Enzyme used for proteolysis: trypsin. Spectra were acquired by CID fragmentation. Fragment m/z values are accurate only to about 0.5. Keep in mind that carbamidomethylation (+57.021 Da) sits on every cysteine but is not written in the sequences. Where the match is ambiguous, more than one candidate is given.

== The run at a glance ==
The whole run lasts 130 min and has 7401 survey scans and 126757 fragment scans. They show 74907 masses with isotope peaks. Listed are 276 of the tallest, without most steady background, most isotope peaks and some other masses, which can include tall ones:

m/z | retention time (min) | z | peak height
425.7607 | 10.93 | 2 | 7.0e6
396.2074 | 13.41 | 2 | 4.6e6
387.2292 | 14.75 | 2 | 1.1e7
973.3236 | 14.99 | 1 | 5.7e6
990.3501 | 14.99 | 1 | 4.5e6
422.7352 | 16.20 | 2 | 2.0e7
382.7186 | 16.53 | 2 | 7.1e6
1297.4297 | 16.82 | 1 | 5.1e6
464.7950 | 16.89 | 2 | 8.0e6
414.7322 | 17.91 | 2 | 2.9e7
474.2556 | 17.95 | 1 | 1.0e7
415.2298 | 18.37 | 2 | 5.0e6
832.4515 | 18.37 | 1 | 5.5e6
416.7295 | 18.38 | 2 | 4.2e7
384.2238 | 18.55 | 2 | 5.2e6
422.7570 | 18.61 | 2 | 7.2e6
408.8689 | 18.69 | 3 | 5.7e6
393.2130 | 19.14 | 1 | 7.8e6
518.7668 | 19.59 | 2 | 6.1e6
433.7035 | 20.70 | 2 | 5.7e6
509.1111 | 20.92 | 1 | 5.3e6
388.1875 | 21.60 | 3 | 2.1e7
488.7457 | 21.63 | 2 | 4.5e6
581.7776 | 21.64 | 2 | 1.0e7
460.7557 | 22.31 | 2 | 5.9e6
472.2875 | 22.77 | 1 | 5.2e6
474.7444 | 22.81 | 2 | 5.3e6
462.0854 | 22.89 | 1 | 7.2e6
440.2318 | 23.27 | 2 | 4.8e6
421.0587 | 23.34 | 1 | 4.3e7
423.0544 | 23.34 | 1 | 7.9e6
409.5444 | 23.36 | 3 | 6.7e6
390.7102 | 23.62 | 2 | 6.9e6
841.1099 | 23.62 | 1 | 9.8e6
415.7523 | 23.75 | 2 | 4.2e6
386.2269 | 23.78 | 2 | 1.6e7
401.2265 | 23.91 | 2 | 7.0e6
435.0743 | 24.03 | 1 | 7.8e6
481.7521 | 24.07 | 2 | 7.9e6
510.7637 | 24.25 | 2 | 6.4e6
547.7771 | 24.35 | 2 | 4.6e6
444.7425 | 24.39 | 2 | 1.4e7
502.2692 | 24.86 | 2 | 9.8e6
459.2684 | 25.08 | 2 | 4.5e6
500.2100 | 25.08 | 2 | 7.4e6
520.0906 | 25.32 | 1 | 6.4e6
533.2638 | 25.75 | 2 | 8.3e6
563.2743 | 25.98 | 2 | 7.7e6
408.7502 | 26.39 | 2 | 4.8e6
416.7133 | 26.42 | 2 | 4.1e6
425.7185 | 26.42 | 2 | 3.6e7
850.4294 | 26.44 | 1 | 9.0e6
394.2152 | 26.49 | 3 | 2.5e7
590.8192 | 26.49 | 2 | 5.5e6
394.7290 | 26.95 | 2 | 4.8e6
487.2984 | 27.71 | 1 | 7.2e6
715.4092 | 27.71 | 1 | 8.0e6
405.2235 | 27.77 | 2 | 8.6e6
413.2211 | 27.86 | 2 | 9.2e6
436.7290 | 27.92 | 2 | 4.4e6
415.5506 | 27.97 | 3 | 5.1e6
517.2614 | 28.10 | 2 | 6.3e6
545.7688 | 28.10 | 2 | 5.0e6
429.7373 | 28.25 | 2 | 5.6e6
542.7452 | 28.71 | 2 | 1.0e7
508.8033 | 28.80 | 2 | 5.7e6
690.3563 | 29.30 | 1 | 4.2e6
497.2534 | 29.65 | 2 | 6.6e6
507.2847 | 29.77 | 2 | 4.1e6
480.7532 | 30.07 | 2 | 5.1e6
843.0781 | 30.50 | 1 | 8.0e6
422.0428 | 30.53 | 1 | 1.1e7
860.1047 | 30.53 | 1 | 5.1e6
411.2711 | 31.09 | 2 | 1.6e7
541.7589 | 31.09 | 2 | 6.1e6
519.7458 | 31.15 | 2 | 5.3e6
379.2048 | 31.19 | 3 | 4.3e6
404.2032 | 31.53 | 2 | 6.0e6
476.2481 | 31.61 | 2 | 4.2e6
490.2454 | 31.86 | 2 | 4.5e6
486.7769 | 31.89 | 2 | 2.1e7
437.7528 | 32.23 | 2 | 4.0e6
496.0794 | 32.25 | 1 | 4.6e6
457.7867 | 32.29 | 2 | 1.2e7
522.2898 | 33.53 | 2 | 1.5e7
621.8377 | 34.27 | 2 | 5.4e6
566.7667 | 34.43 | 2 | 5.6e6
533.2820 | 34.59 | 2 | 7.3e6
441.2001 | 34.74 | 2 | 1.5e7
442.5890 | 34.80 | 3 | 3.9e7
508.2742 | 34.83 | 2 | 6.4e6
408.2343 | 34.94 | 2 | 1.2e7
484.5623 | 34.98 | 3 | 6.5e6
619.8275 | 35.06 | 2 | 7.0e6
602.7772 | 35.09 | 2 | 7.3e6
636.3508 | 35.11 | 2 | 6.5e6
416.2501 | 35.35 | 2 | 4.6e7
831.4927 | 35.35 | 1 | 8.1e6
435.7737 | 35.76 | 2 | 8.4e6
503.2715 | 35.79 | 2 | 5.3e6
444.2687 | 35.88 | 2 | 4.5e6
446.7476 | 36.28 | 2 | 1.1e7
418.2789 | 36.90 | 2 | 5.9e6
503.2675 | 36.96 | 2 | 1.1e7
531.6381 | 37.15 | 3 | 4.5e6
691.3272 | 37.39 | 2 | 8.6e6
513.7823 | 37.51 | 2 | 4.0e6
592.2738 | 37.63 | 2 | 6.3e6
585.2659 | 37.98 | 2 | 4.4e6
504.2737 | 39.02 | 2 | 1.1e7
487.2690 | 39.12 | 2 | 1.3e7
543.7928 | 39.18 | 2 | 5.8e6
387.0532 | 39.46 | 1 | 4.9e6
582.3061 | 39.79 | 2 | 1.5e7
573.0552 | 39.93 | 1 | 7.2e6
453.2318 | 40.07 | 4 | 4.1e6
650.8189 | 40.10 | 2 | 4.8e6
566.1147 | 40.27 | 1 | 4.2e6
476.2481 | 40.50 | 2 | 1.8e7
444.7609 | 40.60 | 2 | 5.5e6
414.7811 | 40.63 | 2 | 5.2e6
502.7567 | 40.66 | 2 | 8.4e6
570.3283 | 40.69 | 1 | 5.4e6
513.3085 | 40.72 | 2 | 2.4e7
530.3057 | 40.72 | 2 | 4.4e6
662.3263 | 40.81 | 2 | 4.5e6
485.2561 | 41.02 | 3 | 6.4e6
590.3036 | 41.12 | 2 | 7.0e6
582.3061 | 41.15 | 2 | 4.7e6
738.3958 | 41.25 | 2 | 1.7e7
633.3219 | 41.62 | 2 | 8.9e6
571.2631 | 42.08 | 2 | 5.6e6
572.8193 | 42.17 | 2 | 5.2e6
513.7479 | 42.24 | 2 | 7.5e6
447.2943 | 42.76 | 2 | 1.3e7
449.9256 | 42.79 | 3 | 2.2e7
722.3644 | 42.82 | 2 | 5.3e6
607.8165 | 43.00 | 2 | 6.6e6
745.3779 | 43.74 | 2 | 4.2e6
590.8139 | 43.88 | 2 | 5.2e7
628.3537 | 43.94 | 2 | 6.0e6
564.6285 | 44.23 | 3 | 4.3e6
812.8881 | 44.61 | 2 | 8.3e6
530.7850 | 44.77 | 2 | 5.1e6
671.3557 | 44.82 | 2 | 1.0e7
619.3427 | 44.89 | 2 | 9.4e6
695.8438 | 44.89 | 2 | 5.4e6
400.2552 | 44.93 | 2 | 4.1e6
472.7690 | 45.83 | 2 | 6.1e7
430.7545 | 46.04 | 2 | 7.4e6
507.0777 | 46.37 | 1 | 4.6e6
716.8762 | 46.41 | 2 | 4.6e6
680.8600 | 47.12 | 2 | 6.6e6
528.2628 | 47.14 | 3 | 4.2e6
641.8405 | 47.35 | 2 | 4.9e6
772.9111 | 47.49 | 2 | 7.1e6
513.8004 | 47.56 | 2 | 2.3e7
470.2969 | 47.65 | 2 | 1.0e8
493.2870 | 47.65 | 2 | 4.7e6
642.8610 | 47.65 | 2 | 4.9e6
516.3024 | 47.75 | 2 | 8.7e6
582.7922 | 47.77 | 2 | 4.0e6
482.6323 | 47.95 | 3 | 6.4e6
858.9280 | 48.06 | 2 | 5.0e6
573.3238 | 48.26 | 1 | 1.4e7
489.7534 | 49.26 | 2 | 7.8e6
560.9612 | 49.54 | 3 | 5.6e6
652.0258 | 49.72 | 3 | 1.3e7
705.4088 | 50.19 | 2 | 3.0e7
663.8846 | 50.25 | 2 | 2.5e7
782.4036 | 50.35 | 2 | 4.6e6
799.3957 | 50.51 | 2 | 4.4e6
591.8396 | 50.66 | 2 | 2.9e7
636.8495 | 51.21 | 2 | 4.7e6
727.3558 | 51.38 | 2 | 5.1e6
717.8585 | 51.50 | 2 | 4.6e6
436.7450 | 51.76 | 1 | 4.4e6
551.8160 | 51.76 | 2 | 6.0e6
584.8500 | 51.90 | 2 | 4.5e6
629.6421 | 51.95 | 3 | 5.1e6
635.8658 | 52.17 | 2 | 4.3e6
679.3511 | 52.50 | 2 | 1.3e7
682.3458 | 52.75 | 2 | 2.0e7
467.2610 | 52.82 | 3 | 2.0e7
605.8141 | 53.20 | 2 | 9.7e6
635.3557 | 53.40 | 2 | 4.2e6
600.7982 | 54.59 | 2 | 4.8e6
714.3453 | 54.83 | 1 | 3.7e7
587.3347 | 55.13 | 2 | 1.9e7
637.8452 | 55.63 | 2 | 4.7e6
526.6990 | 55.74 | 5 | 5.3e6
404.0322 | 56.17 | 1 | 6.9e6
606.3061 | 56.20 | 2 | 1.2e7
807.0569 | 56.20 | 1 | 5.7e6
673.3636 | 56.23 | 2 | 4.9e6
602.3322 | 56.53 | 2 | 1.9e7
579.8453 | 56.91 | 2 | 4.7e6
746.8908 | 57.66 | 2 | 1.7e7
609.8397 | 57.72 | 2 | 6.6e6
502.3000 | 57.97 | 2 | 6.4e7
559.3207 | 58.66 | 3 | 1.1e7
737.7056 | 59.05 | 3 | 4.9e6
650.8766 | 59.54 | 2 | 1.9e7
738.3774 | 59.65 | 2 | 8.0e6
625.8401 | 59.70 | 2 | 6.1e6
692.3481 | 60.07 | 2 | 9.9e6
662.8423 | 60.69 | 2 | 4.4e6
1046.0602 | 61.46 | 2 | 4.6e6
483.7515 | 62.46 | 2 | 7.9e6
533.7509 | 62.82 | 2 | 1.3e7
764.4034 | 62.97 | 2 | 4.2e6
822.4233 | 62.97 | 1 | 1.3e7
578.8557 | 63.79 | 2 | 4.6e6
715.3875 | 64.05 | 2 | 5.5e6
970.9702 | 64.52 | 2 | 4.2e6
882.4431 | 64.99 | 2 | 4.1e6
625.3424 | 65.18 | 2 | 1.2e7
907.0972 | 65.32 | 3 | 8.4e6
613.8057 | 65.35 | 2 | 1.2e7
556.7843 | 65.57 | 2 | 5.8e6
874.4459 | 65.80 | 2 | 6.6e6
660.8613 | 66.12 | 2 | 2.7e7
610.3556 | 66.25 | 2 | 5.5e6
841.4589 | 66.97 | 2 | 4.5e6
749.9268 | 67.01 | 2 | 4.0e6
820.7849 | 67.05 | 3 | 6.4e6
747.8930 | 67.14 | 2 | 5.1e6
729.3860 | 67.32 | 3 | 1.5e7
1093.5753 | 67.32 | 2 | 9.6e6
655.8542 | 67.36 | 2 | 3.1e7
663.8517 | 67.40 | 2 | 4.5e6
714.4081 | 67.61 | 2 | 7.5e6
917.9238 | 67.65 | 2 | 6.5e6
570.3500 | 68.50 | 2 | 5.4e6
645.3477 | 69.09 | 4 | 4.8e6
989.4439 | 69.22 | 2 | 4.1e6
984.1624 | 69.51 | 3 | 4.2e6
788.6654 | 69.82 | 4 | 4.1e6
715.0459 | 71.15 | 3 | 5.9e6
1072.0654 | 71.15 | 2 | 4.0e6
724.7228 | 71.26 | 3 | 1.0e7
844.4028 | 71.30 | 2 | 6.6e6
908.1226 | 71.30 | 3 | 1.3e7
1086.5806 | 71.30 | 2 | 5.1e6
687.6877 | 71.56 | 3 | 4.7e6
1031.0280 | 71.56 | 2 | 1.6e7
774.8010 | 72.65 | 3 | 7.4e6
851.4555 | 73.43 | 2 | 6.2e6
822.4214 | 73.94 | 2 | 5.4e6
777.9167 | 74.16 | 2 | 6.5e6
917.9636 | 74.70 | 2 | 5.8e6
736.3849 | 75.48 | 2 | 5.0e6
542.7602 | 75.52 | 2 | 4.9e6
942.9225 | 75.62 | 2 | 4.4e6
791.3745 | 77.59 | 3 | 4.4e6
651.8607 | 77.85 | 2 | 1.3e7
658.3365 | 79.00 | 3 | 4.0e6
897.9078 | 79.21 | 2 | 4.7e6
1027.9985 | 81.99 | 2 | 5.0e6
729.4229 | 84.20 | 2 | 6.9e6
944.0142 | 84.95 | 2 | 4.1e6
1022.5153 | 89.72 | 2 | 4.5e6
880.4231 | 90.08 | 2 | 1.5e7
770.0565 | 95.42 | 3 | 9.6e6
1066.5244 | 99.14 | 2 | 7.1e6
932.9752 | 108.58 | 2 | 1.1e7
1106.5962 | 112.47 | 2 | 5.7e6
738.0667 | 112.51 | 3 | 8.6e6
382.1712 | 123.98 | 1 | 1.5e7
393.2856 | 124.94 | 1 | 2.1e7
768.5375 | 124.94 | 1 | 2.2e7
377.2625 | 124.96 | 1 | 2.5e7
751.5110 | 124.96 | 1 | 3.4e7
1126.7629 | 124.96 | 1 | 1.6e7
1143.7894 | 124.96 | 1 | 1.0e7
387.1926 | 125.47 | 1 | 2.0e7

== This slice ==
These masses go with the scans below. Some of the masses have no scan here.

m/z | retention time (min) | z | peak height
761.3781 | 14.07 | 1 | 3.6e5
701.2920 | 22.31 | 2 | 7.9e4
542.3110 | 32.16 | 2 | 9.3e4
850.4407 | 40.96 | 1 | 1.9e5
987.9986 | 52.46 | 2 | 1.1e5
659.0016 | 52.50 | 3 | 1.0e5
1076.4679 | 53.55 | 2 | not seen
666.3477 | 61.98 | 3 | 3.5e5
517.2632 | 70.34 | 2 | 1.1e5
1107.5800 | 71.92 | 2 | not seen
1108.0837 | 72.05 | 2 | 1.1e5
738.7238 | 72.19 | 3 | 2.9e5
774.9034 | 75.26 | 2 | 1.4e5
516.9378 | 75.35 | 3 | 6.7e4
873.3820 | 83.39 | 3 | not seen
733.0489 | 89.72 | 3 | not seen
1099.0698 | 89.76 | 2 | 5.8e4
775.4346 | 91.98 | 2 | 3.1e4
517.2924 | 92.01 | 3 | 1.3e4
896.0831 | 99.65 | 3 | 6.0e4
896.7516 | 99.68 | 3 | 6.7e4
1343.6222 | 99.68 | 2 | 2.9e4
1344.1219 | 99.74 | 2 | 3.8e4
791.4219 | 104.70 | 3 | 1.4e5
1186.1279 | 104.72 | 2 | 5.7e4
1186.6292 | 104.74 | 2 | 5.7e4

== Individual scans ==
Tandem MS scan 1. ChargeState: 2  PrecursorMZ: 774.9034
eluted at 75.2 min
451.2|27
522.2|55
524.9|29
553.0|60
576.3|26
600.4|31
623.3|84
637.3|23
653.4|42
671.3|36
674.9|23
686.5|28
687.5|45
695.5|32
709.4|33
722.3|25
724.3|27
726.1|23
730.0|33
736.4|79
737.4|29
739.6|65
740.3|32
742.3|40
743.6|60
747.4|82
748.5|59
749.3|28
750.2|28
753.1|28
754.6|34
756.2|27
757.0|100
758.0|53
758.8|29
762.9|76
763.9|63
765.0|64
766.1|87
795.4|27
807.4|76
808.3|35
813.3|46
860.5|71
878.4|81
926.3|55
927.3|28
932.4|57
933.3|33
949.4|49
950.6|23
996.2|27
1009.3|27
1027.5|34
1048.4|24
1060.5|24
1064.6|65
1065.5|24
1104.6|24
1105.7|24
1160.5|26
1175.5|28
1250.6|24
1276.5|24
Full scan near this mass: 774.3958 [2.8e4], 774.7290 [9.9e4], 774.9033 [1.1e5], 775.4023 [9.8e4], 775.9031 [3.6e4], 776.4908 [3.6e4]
Best hit: AGGLDADAAALTAYLR (confidence 99%)
Marked peaks:
| m/z | ion |
|---|---|
| 451.2 | y3+ |
| 522.2 | y4+ |
| 623.3 | y5+ |
| 671.3 | b8+ |
| 724.3 | b9-H2O+ |
| 736.4 | y6+ |
| 737.4 | y6+ iso1 |
| 739.6 | y15++ |
| 742.3 | b9+ |
| 766.1 | p-H2O++ |
| 795.4 | b10-H2O+ |
| 807.4 | y7+ |
| 808.3 | y7+ iso1 |
| 813.3 | b10+ |
| 878.4 | y8+ |
| 926.3 | b11+ |
| 927.3 | b11+ iso1 |
| 949.4 | y9+ |
| 950.6 | y9+ iso1 |
| 1027.5 | b12+ |
| 1064.6 | y10+ |
| 1065.5 | y10+ iso1 |
| 1250.6 | y12+ |

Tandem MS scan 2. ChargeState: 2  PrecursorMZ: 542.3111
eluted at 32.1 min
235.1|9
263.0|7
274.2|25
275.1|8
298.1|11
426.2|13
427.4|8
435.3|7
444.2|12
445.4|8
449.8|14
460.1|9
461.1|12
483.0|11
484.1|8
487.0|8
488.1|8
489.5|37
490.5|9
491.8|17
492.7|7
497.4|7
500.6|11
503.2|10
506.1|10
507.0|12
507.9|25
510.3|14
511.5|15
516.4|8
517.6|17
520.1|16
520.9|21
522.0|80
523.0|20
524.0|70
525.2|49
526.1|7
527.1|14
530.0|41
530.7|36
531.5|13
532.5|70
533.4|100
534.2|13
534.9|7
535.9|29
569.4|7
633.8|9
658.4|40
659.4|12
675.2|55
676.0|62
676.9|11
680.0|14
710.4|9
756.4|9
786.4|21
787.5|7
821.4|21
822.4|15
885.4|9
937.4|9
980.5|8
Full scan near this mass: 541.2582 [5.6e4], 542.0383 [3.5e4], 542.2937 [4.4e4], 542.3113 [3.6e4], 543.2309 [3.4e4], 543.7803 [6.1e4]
Best hit: TPVQLTATPR (confidence 99%)
Marked peaks:
| m/z | ion |
|---|---|
| 298.1 | b3+ |
| 426.2 | b4+ |
| 444.2 | y4+ |
| 491.8 | y9++ |
| 533.4 | p-H2O++ |
| 658.4 | y6+ |
| 659.4 | y6+ iso1 |
| 786.4 | y7+ |
| 787.5 | y7+ iso1 |
| 885.4 | y8+ |

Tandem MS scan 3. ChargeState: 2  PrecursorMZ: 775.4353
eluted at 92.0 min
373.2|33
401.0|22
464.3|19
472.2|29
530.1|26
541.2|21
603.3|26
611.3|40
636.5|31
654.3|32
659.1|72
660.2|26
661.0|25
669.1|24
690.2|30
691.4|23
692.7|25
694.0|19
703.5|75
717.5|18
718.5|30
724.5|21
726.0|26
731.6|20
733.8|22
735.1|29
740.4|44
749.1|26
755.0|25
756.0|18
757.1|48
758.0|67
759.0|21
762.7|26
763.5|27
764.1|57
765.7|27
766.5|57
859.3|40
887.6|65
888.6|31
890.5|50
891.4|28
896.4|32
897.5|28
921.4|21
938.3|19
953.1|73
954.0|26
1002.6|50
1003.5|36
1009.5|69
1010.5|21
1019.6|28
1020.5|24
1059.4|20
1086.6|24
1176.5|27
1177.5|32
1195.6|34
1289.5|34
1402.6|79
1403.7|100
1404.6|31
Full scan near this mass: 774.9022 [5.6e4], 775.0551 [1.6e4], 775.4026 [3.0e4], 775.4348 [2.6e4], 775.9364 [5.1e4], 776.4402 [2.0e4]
Best hit: GSPISVLDGIFFAVK (confidence 99%)
Marked peaks:
| m/z | ion |
|---|---|
| 464.3 | y4+ |
| 541.2 | b6+ |
| 611.3 | y5+ |
| 654.3 | b7+ |
| 703.5 | y13++ |
| 724.5 | y6+ |
| 766.5 | p-H2O++ |
| 896.4 | y8+ |
| 921.4 | b10-H2O+ |
| 1009.5 | y9+ |
| 1010.5 | y9+ iso1 |
| 1086.6 | b11+ |
| 1195.6 | y11+ |
| 1403.7 | b14+ |
| 1404.6 | b14+ iso1 |

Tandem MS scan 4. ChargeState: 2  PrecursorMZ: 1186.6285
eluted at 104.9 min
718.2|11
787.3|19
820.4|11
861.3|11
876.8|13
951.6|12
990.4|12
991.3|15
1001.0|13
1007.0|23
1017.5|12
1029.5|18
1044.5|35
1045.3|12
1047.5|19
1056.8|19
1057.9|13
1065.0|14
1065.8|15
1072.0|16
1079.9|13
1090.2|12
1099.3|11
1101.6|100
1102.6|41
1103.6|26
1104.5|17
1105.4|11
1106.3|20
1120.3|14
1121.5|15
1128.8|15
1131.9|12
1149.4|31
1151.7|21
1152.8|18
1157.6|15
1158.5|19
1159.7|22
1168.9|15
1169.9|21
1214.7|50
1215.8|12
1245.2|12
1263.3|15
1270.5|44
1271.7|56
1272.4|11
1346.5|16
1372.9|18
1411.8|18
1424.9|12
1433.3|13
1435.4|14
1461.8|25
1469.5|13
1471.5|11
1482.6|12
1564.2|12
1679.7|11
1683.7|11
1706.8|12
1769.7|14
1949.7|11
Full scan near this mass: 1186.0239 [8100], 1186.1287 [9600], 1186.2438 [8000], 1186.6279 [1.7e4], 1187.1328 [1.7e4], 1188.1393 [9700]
Best hit: DLDSQDLLEQLPALQQLLYR via the M+1 peak (confidence 85%)
Marked peaks:
| m/z | ion |
|---|---|
| 787.3 | b7+ |
| 820.4 | y6+ |
| 1029.5 | b9+ |
| 1072.0 | y18++ |
| 1101.6 | y9+ |
| 1102.6 | y9+ iso1 |
| 1128.8 | y19++ |
| 1157.6 | b10+ |
| 1214.7 | y10+ |
| 1215.8 | y10+ iso1 |
| 1270.5 | b11+ |
| 1679.7 | b15+ |

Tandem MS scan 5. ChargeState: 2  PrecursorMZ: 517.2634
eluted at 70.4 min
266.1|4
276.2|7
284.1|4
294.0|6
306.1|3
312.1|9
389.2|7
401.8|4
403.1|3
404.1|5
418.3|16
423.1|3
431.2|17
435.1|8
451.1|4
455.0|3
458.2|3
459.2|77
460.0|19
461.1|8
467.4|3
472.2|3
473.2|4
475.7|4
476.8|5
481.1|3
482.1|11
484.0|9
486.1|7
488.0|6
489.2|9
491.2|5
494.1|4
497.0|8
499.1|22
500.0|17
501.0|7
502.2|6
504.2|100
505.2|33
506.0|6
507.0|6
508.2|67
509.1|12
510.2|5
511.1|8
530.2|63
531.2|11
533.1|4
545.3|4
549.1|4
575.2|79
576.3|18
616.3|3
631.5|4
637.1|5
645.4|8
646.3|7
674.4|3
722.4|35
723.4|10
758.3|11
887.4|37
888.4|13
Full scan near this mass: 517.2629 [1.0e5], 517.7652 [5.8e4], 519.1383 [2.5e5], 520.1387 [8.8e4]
Best hit: [Gln->pyro-Glu]-QSIFADIEK (confidence 99%)
Marked peaks:
| m/z | ion |
|---|---|
| 276.2 | y2+ |
| 284.1 | a3+ |
| 294.0 | b3-H2O+ |
| 312.1 | b3+ |
| 389.2 | y3+ |
| 418.3 | y7++ |
| 431.2 | a4+ |
| 459.2 | b4+ |
| 460.0 | b4+ iso1 |
| 502.2 | a5+ |
| 504.2 | y4+ |
| 505.2 | y4+ iso1 |
| 508.2 | p-H2O++ |
| 530.2 | b5+ |
| 531.2 | b5+ iso1 |
| 575.2 | y5+ |
| 576.3 | y5+ iso1 |
| 722.4 | y6+ |
| 723.4 | y6+ iso1 |
| 758.3 | b7+ |
| 887.4 | b8+ |
| 888.4 | b8+ iso1 |

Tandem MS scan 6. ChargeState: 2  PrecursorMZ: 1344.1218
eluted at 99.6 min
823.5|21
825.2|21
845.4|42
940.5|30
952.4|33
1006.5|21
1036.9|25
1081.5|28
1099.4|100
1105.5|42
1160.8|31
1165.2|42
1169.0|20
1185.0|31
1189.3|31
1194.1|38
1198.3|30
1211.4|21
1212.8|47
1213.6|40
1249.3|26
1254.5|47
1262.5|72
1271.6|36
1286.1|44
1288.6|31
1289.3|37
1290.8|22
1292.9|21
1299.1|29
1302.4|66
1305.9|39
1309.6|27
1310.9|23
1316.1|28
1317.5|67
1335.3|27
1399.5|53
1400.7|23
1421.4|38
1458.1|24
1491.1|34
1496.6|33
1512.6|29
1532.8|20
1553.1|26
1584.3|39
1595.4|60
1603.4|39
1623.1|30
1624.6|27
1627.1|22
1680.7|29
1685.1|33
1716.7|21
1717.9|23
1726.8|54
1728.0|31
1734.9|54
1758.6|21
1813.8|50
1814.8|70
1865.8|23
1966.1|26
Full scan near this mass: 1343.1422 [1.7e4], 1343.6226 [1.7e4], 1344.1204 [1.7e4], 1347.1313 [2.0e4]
Best hit: DLDSAEELSSQLGELFEEDQLYR via the M+1 peak (confidence 90%)
Marked peaks:
| m/z | ion |
|---|---|
| 823.5 | y6+ |
| 952.4 | y7+ |
| 1081.5 | y8-H2O+ |
| 1099.4 | y8+ |
| 1212.8 | y9+ |
| 1213.6 | y9+ iso1 |
| 1286.1 | y22++ |
| 1288.6 | b12+ |
| 1716.7 | b16-H2O+ |
| 1726.8 | y14+ |
| 1734.9 | b16+ |
| 1813.8 | y15+ |
| 1814.8 | y15+ iso1 |

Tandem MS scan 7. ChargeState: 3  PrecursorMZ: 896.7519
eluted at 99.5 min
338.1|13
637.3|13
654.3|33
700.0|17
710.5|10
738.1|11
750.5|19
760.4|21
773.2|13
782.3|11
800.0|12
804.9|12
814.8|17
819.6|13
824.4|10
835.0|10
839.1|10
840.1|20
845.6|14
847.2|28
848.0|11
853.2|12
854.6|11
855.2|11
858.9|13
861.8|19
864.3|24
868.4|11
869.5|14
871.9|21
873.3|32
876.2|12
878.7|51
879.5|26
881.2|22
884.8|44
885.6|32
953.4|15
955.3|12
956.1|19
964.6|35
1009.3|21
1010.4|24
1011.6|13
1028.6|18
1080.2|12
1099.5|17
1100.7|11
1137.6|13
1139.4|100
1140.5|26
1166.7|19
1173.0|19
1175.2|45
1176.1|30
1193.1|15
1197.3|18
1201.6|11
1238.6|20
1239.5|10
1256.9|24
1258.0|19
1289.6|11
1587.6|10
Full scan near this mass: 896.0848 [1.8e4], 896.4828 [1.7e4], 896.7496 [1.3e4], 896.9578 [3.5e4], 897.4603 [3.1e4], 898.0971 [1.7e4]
Best hit: DLDSAEELSSQLGELFEEDQLYR via the M+2 peak (confidence 60%); DLDSAEELSSQLGELFEEDQ[Deamidated]LYR via the M+1 peak (confidence 5%); DLDSAEELSSQ[Deamidated]LGELFEEDQLYR via the M+1 peak (confidence 5%)
A deamidated peptide is hard to tell from a heavier isotope of the unmodified one.
Marked peaks (best match):
| m/z | ion |
|---|---|
| 338.1 | y2+ |
| 700.0 | y11++ |
| 738.1 | b14++ |
| 760.4 | b7+ |
| 858.9 | b16-H2O++ |
| 864.3 | y14++ |
| 873.3 | b8+ |
| 1028.6 | y17++ |
| 1099.5 | y8+ |
| 1100.7 | y8+ iso1 |
| 1175.2 | b21++ |
| 1256.9 | b22++ |
| 1587.6 | b15+ |

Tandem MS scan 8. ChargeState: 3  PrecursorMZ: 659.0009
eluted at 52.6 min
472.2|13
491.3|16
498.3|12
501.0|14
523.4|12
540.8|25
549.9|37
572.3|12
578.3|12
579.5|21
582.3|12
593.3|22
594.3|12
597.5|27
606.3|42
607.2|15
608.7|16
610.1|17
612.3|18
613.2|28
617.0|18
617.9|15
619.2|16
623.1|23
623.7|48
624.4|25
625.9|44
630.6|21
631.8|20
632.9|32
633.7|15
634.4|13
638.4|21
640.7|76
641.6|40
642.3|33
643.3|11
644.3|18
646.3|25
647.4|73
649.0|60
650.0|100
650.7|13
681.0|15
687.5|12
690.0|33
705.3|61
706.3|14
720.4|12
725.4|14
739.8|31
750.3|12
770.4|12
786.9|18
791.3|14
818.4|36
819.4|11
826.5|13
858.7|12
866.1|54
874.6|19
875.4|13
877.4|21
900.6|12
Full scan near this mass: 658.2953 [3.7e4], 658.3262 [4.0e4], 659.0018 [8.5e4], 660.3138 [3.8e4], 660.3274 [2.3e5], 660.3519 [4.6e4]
Best hit: ILTAVVQGMNASEGNSEVR (confidence 90%)
Marked peaks:
| m/z | ion |
|---|---|
| 498.3 | b5+ |
| 549.9 | b11++ |
| 593.3 | b12++ |
| 597.5 | b6+ or y11++ |
| 625.9 | y12++ |
| 649.0 | b13-H2O++ |
| 690.0 | y13++ |
| 725.4 | b7+ |
| 739.8 | y14++ |
| 786.9 | b16++ |
| 877.4 | y8+ |

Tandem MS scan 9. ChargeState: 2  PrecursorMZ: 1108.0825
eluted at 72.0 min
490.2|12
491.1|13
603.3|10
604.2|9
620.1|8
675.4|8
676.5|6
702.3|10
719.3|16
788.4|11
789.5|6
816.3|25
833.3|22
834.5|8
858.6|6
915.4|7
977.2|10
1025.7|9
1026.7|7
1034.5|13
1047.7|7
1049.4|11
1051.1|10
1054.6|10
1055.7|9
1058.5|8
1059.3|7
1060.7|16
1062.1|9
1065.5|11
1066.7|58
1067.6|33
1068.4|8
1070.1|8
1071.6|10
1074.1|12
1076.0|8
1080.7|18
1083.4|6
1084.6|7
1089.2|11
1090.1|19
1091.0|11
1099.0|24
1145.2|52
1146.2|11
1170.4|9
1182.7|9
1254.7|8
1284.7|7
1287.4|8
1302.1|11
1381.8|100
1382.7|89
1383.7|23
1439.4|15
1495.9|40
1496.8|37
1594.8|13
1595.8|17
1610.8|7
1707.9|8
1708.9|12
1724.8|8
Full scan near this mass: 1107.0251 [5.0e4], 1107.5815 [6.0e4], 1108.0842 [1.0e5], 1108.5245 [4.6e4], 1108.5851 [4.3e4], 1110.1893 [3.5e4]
Best hit: QFCAIVNPPQSAILAIGSAEK via the M+1 peak (confidence 95%)
Marked peaks:
| m/z | ion |
|---|---|
| 490.2 | b4-NH3+ |
| 491.1 | y5+ |
| 603.3 | b5-NH3+ |
| 620.1 | b5+ |
| 675.4 | y7+ |
| 702.3 | b6-NH3+ |
| 719.3 | b6+ |
| 788.4 | y8+ |
| 789.5 | y8+ iso1 |
| 816.3 | b7-NH3+ |
| 833.3 | b7+ |
| 834.5 | b7+ iso1 |
| 1284.7 | y13+ |
| 1381.8 | y14+ |
| 1382.7 | y14+ iso1 |
| 1495.9 | y15+ |
| 1496.8 | y15+ iso1 |
| 1594.8 | y16+ |
| 1610.8 | b15+ |
| 1707.9 | y17+ |

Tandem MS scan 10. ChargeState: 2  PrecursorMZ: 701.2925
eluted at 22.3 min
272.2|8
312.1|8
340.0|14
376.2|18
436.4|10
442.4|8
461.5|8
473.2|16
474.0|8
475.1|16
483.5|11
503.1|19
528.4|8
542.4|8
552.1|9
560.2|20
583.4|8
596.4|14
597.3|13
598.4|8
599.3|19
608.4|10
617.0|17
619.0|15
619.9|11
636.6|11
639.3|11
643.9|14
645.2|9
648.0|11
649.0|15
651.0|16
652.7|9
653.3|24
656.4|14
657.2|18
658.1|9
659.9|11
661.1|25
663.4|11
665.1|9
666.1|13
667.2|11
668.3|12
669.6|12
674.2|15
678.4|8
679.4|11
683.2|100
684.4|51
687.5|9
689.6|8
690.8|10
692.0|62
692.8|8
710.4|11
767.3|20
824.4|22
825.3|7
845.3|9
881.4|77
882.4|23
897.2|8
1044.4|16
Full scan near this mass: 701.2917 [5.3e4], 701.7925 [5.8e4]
Best hit: EGGGGYGGGGGGYGGSR (confidence 99%)
Marked peaks:
| m/z | ion |
|---|---|
| 340.0 | b5-H2O+ |
| 376.2 | y4+ |
| 503.1 | b6-H2O+ |
| 560.2 | b7-H2O+ |
| 596.4 | y6+ |
| 608.4 | y15++ |
| 653.3 | y7+ |
| 674.2 | b9-H2O+ |
| 710.4 | y8+ |
| 767.3 | y9+ |
| 824.4 | y10+ |
| 825.3 | y10+ iso1 |
| 845.3 | b12-H2O+ |
| 881.4 | y11+ |
| 882.4 | y11+ iso1 |
| 1044.4 | y12+ |

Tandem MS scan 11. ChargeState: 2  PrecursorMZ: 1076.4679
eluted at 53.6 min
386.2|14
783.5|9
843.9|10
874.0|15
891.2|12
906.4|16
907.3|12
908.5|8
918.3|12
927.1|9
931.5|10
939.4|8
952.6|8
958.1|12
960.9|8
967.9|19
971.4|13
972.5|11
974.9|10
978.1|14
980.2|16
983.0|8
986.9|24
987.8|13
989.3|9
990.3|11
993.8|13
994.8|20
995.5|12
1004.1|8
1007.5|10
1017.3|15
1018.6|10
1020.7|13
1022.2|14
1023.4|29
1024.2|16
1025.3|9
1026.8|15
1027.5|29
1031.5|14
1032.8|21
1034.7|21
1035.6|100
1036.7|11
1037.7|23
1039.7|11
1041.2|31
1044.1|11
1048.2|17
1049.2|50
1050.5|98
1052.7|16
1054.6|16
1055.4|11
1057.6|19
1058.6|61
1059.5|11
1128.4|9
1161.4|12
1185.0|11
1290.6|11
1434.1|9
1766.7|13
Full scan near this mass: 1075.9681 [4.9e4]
Best hit: LWQYGDVESDEEDQAPGGR via the M+1 peak (confidence 40%); LWQYGDVESDEEDQ[Deamidated]APGGR (confidence 10%); GPECEYRHSEYARMNPR (confidence 5%)
Marked peaks (best match):
| m/z | ion |
|---|---|
| 386.2 | y4+ |
| 1050.5 | a9+ |

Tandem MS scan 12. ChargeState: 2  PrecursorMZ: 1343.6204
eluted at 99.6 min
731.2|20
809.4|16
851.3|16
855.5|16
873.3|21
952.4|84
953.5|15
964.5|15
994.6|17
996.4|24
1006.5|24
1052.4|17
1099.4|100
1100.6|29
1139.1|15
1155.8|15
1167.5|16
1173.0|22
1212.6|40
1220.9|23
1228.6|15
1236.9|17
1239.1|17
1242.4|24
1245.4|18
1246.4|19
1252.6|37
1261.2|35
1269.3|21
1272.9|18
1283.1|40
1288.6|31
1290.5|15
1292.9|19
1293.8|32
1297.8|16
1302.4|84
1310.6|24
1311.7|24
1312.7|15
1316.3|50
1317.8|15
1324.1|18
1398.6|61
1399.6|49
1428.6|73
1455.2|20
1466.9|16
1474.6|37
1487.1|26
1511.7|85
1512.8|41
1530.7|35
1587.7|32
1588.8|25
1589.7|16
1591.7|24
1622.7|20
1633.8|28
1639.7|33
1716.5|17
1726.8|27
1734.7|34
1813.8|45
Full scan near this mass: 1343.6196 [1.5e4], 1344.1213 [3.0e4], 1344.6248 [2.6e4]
Best hit: DLDSAEELSSQLGELFEEDQLYR (confidence 90%)
Marked peaks:
| m/z | ion |
|---|---|
| 873.3 | b8+ |
| 952.4 | y7+ |
| 953.5 | y7+ iso1 |
| 1099.4 | y8+ |
| 1100.6 | y8+ iso1 |
| 1212.6 | y9+ |
| 1288.6 | b12+ |
| 1398.6 | y11+ |
| 1399.6 | y11+ iso1 |
| 1474.6 | b14+ |
| 1511.7 | y12+ |
| 1512.8 | y12+ iso1 |
| 1587.7 | b15+ |
| 1588.8 | b15+ iso1 |
| 1622.7 | y13-NH3+ |
| 1639.7 | y13+ |
| 1726.8 | y14+ |
| 1734.7 | b16+ |
| 1813.8 | y15+ |

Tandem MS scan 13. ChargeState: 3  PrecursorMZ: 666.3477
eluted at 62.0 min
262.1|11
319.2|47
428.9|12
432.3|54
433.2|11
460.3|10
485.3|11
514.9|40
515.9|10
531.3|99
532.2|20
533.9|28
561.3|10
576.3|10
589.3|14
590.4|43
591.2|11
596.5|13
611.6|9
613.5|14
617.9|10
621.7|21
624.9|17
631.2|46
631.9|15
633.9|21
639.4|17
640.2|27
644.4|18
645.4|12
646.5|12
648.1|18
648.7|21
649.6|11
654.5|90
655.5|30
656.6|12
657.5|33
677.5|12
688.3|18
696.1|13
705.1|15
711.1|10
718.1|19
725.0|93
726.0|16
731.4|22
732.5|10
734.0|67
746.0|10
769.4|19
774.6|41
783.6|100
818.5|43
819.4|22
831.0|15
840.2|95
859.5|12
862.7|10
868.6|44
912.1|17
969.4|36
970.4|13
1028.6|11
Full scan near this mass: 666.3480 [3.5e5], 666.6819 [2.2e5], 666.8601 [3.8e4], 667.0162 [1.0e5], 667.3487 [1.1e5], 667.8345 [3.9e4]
Best hit: LCQAIHDMPISSLVIGSR (confidence 99%)
Marked peaks:
| m/z | ion |
|---|---|
| 262.1 | y2+ |
| 319.2 | y3+ |
| 432.3 | y4+ |
| 433.2 | y4+ iso1 |
| 485.3 | b8++ |
| 514.9 | y10++ |
| 531.3 | y5+ |
| 532.2 | y5+ iso1 |
| 533.9 | b9++ |
| 590.4 | b10++ |
| 624.9 | b11-H2O++ |
| 633.9 | b11++ |
| 644.4 | y6+ |
| 677.5 | b12++ |
| 725.0 | b13-H2O++ |
| 731.4 | y7+ |
| 732.5 | y7+ iso1 |
| 734.0 | b13++ |
| 774.6 | b14-H2O++ |
| 783.6 | b14++ |
| 818.5 | y8+ |
| 819.4 | y8+ iso1 |
| 831.0 | b15-H2O++ |
| 840.2 | b15++ |
| 859.5 | b16-H2O++ |
| 862.7 | y16++ |
| 868.6 | b16++ |
| 912.1 | b17++ |
| 969.4 | b8+ |
| 970.4 | b8+ iso1 |
| 1028.6 | y10+ |

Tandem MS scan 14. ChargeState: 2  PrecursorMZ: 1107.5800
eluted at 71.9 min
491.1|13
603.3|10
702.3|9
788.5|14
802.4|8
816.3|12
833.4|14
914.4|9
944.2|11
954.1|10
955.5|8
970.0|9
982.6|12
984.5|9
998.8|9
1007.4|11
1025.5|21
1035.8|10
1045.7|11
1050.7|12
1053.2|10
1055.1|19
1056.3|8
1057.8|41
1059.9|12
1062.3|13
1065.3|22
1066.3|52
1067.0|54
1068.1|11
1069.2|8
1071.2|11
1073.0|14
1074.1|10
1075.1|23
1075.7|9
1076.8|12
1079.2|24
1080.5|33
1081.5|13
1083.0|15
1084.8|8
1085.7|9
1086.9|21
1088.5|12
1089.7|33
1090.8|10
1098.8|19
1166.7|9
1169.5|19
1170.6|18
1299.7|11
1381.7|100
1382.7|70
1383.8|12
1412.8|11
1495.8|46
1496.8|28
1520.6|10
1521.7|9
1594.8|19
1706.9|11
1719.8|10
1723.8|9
Best hit: QFCAIVNPPQSAILAIGSAEK (confidence 90%)
Marked peaks:
| m/z | ion |
|---|---|
| 491.1 | y5+ |
| 603.3 | b5-NH3+ |
| 702.3 | b6-NH3+ |
| 788.5 | y8+ |
| 816.3 | b7-NH3+ |
| 833.4 | b7+ |
| 955.5 | y10-NH3+ |
| 970.0 | y19++ |
| 1098.8 | p-H2O++ |
| 1381.7 | y14+ |
| 1382.7 | y14+ iso1 |
| 1495.8 | y15+ |
| 1496.8 | y15+ iso1 |
| 1594.8 | y16+ |
| 1706.9 | b16-NH3+ |
| 1723.8 | b16+ |

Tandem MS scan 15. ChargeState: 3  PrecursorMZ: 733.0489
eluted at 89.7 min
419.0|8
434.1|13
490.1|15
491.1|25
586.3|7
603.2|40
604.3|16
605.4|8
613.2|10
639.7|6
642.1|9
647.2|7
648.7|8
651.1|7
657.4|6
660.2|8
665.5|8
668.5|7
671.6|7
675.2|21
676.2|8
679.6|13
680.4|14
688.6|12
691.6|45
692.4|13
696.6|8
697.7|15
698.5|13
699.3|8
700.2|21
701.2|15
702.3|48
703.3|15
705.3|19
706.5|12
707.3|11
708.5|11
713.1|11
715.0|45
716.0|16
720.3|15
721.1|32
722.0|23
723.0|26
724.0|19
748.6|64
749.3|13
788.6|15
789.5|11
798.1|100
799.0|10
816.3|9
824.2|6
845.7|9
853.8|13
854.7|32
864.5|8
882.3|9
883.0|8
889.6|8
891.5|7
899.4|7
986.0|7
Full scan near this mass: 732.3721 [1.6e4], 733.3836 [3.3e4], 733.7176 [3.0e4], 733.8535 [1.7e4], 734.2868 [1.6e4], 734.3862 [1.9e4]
Best hit: [Gln->pyro-Glu]-QFCAIVNPPQSAILAIGSAEK (confidence 99%)
Marked peaks:
| m/z | ion |
|---|---|
| 419.0 | b3+ |
| 434.1 | y4+ |
| 490.1 | b4+ |
| 491.1 | y5+ |
| 603.2 | b5+ |
| 613.2 | b11++ |
| 639.7 | b12-H2O++ |
| 648.7 | b12++ |
| 675.2 | y7+ |
| 676.2 | y7+ iso1 |
| 691.6 | y14++ |
| 702.3 | b6+ |
| 703.3 | b6+ iso1 |
| 705.3 | b13++ |
| 748.6 | y15++ |
| 798.1 | y16++ |
| 816.3 | b7+ |
| 854.7 | y17++ |

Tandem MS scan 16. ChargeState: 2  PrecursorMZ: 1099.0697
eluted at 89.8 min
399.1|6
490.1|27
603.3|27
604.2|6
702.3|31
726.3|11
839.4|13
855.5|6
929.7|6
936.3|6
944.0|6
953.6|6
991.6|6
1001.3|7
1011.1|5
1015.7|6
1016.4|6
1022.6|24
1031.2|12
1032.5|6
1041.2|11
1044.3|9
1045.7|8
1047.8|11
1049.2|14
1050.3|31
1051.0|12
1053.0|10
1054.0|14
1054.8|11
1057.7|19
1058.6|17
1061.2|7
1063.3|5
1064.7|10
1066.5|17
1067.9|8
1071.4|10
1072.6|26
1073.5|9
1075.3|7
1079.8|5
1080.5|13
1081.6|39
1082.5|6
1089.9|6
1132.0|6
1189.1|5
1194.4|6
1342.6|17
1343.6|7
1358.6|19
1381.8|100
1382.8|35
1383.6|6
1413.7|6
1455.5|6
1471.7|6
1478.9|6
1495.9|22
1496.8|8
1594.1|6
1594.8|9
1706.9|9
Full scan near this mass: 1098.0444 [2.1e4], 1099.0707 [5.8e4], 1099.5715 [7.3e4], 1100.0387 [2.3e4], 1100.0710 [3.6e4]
Same neutral mass as scan 15, in a different charge state and at about the same time. Recurring here: that scan's b4+, b5+ and b6+.
Best hit: [Gln->pyro-Glu]-QFCAIVNPPQSAILAIGSAEK (confidence 90%)
Marked peaks:
| m/z | ion |
|---|---|
| 490.1 | b4+ |
| 603.3 | b5+ |
| 604.2 | b5+ iso1 |
| 702.3 | b6+ |
| 1381.8 | y14+ |
| 1382.8 | y14+ iso1 |
| 1478.9 | y15-NH3+ |
| 1495.9 | y15+ |
| 1496.8 | y15+ iso1 |
| 1594.8 | y16+ |
| 1706.9 | b16+ |

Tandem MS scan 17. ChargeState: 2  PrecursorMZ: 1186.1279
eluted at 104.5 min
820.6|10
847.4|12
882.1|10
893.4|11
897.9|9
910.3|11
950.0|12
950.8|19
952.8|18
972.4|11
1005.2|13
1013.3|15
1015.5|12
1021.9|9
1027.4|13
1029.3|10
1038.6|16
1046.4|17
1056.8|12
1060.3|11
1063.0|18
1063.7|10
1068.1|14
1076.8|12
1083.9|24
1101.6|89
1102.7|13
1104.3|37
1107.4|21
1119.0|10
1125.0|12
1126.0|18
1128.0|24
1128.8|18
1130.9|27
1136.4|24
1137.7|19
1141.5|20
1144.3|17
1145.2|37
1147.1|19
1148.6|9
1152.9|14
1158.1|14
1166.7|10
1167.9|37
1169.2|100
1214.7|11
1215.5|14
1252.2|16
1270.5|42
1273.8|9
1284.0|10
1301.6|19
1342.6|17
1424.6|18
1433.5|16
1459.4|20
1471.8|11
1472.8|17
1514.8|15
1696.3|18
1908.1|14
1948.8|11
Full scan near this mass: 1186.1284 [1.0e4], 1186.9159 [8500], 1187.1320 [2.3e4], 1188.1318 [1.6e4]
Best hit: DLDSQDLLEQLPALQQLLYR (confidence 65%)
Marked peaks:
| m/z | ion |
|---|---|
| 820.6 | y6+ |
| 1029.3 | b9+ |
| 1101.6 | y9+ |
| 1102.7 | y9+ iso1 |
| 1214.7 | y10+ |
| 1270.5 | b11+ |
| 1342.6 | y11+ |
| 1471.8 | y12+ |

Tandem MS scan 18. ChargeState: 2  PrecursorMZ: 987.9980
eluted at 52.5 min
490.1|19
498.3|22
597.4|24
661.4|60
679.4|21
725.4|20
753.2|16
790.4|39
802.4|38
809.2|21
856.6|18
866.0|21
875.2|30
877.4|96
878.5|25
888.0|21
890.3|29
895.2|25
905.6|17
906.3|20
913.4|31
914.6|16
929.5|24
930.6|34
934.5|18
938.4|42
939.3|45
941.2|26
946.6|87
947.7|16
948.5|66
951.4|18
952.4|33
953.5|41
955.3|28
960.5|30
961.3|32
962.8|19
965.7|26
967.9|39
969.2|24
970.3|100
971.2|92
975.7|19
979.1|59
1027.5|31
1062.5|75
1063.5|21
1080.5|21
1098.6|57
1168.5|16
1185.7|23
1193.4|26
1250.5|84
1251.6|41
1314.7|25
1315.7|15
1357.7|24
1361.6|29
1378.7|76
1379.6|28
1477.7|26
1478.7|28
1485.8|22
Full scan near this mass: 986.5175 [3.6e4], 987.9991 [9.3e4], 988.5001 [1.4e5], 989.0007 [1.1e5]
Same neutral mass as scan 8, at another charge and at about the same time. Shared peaks include that scan's b5+, b7+ and y8+.
Best hit: ILTAVVQGMNASEGNSEVR (confidence 99%)
Marked peaks:
| m/z | ion |
|---|---|
| 490.1 | y4+ |
| 498.3 | b5+ |
| 597.4 | b6+ |
| 661.4 | y6+ |
| 725.4 | b7+ |
| 790.4 | y7+ |
| 875.2 | y17++ |
| 877.4 | y8+ |
| 878.5 | y8+ iso1 |
| 913.4 | b9+ |
| 948.5 | y9+ |
| 979.1 | p-H2O++ |
| 1027.5 | b10+ |
| 1062.5 | y10+ |
| 1063.5 | y10+ iso1 |
| 1080.5 | b11-H2O+ |
| 1098.6 | b11+ |
| 1168.5 | b12-NH3+ |
| 1185.7 | b12+ |
| 1193.4 | y11+ |
| 1250.5 | y12+ |
| 1251.6 | y12+ iso1 |
| 1314.7 | b13+ |
| 1315.7 | b13+ iso1 |
| 1361.6 | y13-NH3+ |
| 1378.7 | y13+ |
| 1379.6 | y13+ iso1 |
| 1477.7 | y14+ |
| 1478.7 | y14+ iso1 |
| 1485.8 | b15+ |

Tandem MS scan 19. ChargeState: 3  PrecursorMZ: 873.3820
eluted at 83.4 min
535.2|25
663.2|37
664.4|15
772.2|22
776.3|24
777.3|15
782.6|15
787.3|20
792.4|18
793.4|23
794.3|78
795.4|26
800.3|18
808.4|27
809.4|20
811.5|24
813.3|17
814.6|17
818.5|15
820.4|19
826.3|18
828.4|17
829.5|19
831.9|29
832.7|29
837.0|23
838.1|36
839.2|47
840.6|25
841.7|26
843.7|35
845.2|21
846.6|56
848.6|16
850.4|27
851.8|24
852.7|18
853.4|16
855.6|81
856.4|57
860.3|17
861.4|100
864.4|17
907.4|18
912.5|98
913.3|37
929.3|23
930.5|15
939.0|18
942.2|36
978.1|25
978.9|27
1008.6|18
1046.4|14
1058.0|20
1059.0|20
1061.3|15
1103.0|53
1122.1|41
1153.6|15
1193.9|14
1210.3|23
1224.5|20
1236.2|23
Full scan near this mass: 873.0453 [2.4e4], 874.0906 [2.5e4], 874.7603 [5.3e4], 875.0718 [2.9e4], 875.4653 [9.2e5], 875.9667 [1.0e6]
Best hit: AVSGVSSDDLEDDYEQIMQCVEK via the M+1 peak (confidence 90%)
Marked peaks:
| m/z | ion |
|---|---|
| 535.2 | y4+ |
| 663.2 | y5+ |
| 776.3 | y6-H2O+ |
| 777.3 | y6-H2O+ iso1 |
| 794.3 | y6+ |
| 795.4 | y6+ iso1 |
| 800.3 | b9-H2O+ |
| 843.7 | y13++ |
| 855.6 | b16++ |
| 907.4 | y7+ |
| 912.5 | b17++ |
| 978.1 | b18++ |
| 1122.1 | b20++ |
| 1236.2 | b22++ |

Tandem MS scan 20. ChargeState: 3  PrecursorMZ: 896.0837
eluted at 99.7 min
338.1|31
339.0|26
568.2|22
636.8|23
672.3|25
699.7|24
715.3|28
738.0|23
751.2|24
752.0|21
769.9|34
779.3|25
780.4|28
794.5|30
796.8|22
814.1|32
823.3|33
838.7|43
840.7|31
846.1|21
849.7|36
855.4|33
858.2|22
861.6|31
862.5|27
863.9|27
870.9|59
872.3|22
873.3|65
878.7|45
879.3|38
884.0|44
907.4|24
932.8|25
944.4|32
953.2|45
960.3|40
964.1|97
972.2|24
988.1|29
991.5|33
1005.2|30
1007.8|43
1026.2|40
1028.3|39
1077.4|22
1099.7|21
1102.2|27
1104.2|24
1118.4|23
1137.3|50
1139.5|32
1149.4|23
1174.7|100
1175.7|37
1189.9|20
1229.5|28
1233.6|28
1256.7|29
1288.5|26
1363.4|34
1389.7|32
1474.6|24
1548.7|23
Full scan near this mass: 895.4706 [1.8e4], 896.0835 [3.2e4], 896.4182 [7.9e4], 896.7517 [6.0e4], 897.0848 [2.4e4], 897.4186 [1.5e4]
The same neutral mass as scan 12, in a different charge state and at about the same time. The peaks in common include scan 12's b8+, b12+ and b14+.
Best hit: DLDSAEELSSQLGELFEEDQLYR (confidence 99%)
Marked peaks:
| m/z | ion |
|---|---|
| 338.1 | y2+ |
| 699.7 | y11++ |
| 738.0 | b14++ |
| 794.5 | b15++ |
| 823.3 | y6+ |
| 863.9 | y14++ |
| 873.3 | b8+ |
| 907.4 | y15++ |
| 932.8 | b17++ |
| 960.3 | b9+ |
| 964.1 | y16++ |
| 988.1 | b18-H2O++ |
| 1028.3 | y17++ |
| 1118.4 | b20++ |
| 1229.5 | y21++ |
| 1256.7 | b22++ |
| 1288.5 | b12+ |
| 1474.6 | b14+ |

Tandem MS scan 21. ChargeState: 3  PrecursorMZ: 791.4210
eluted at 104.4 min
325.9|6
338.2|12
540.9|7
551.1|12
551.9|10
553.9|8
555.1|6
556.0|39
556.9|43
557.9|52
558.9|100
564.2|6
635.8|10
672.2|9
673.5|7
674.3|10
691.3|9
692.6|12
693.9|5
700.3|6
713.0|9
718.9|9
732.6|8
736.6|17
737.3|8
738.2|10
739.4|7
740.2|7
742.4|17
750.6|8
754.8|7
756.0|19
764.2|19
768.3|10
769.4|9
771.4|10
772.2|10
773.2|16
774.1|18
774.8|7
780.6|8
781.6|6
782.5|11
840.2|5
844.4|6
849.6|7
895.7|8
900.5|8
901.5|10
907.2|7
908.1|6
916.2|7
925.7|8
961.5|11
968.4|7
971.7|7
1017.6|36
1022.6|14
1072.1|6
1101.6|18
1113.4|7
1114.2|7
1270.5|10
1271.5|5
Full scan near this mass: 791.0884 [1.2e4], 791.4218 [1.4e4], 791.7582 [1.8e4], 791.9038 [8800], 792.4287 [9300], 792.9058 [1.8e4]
Best hit: DLDSQDLLEQLPALQQLLYR via the M+1 peak (confidence 85%)
Marked peaks:
| m/z | ion |
|---|---|
| 338.2 | y2+ |
| 564.2 | y4+ |
| 635.8 | b11++ |
| 672.2 | y11++ |
| 674.3 | b6+ or y5-H2O+ |
| 692.6 | y5+ |
| 736.6 | y12++ |
| 849.6 | y14++ |
| 895.7 | b16-H2O++ |
| 900.5 | b8+ |
| 907.2 | y15++ |
| 1017.6 | b18++ |
| 1072.1 | y18++ |
| 1101.6 | y9+ |
| 1270.5 | b11+ |
| 1271.5 | b11+ iso1 |

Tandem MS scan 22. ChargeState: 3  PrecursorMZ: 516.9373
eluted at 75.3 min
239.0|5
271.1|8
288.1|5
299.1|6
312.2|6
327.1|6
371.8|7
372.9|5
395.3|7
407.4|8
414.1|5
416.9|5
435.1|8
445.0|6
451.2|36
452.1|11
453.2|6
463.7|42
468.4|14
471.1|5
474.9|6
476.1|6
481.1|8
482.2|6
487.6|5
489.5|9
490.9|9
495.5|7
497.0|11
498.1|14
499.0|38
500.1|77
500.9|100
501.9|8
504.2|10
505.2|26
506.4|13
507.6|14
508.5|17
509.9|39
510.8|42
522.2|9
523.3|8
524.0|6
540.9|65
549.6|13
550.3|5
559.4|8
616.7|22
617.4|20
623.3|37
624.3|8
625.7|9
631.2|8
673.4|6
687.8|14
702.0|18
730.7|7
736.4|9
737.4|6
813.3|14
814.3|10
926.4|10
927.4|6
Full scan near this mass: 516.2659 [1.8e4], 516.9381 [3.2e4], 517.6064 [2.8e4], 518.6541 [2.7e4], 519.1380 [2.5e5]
Same neutral mass as scan 1, in a different charge state and at about the same time. Shared peaks include scan 1's b10+, b11+, y3+, y4+, y5+ and y6+.
Best hit: AGGLDADAAALTAYLR (confidence 99%)
Marked peaks:
| m/z | ion |
|---|---|
| 288.1 | y2+ |
| 299.1 | b4+ |
| 312.2 | y5++ |
| 371.8 | b9++ |
| 414.1 | b5+ |
| 451.2 | y3+ |
| 452.1 | y3+ iso1 |
| 463.7 | b11++ |
| 504.2 | y4-H2O+ |
| 505.2 | y4-NH3+ or b12-H2O++ |
| 510.8 | p-H2O+++ |
| 522.2 | y4+ |
| 540.9 | b13-H2O++ |
| 549.6 | b13++ |
| 559.4 | y11-H2O++ |
| 623.3 | y5+ |
| 624.3 | y5+ iso1 |
| 625.7 | y12++ |
| 631.2 | b14++ |
| 687.8 | b15++ |
| 702.0 | y14-H2O++ |
| 736.4 | y6+ |
| 813.3 | b10+ |
| 926.4 | b11+ |
| 927.4 | b11+ iso1 |

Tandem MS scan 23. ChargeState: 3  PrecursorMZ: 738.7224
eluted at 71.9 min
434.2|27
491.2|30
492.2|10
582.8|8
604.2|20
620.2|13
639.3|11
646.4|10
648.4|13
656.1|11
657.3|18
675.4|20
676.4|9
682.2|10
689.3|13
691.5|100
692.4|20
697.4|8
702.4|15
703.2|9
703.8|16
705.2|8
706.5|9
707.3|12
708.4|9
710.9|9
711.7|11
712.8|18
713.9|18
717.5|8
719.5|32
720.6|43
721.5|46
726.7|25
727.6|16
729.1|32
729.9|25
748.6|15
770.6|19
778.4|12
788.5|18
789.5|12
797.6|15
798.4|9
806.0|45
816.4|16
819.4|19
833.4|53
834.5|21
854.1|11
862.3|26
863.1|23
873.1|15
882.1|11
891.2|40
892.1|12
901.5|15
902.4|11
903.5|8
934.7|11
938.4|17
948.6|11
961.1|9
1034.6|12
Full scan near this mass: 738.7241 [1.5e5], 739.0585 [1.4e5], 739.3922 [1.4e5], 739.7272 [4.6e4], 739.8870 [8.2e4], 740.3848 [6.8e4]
Same neutral mass as scan 14, in a different charge state and at about the same time. Recurring here: that scan's b7+, y5+ and y8+.
Best hit: QFCAIVNPPQSAILAIGSAEK (confidence 99%)
Marked peaks:
| m/z | ion |
|---|---|
| 434.2 | y4+ |
| 491.2 | y5+ |
| 492.2 | y5+ iso1 |
| 604.2 | y6+ |
| 620.2 | b5+ |
| 657.3 | b12++ or y7-H2O+ |
| 675.4 | y7+ |
| 676.4 | y7+ iso1 |
| 691.5 | y14++ |
| 702.4 | b6-NH3+ |
| 703.2 | b6-NH3+ iso1 |
| 719.5 | b6+ |
| 748.6 | y15++ |
| 770.6 | b14++ |
| 788.5 | y8+ |
| 806.0 | b15++ |
| 816.4 | b7-NH3+ |
| 833.4 | b7+ |
| 834.5 | b7+ iso1 |
| 891.2 | b17++ |
| 901.5 | y9+ |
| 902.4 | y9+ iso1 |
| 934.7 | b18++ |
| 1034.6 | b20++ or y20-H2O++ |

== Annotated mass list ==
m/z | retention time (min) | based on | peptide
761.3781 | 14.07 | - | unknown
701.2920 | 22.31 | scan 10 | EGGGGYGGGGGGYGGSR
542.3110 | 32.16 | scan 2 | TPVQLTATPR
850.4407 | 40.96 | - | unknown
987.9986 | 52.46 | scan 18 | ILTAVVQGMNASEGNSEVR
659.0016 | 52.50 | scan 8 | ILTAVVQGMNASEGNSEVR
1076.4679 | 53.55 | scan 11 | LWQYGDVESDEEDQAPGGR via the M+1 peak (only a guess)
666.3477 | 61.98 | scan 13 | LCQAIHDMPISSLVIGSR
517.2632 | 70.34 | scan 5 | [Gln->pyro-Glu]-QSIFADIEK
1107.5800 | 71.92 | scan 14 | QFCAIVNPPQSAILAIGSAEK
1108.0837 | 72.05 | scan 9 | QFCAIVNPPQSAILAIGSAEK via the M+1 peak
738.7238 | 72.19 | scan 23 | QFCAIVNPPQSAILAIGSAEK
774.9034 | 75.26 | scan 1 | AGGLDADAAALTAYLR
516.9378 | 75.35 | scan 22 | AGGLDADAAALTAYLR
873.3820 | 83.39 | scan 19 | AVSGVSSDDLEDDYEQIMQCVEK via the M+1 peak
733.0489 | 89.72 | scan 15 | [Gln->pyro-Glu]-QFCAIVNPPQSAILAIGSAEK
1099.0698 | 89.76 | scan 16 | [Gln->pyro-Glu]-QFCAIVNPPQSAILAIGSAEK
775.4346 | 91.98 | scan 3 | GSPISVLDGIFFAVK
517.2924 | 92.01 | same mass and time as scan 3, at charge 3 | GSPISVLDGIFFAVK
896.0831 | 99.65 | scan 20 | DLDSAEELSSQLGELFEEDQLYR
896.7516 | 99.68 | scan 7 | DLDSAEELSSQLGELFEEDQLYR via the M+2 peak (uncertain)
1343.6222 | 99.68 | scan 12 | DLDSAEELSSQLGELFEEDQLYR
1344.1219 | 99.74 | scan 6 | DLDSAEELSSQLGELFEEDQLYR via the M+1 peak
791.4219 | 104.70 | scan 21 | DLDSQDLLEQLPALQQLLYR via the M+1 peak
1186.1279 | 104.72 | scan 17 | DLDSQDLLEQLPALQQLLYR (uncertain)
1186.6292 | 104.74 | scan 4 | DLDSQDLLEQLPALQQLLYR via the M+1 peak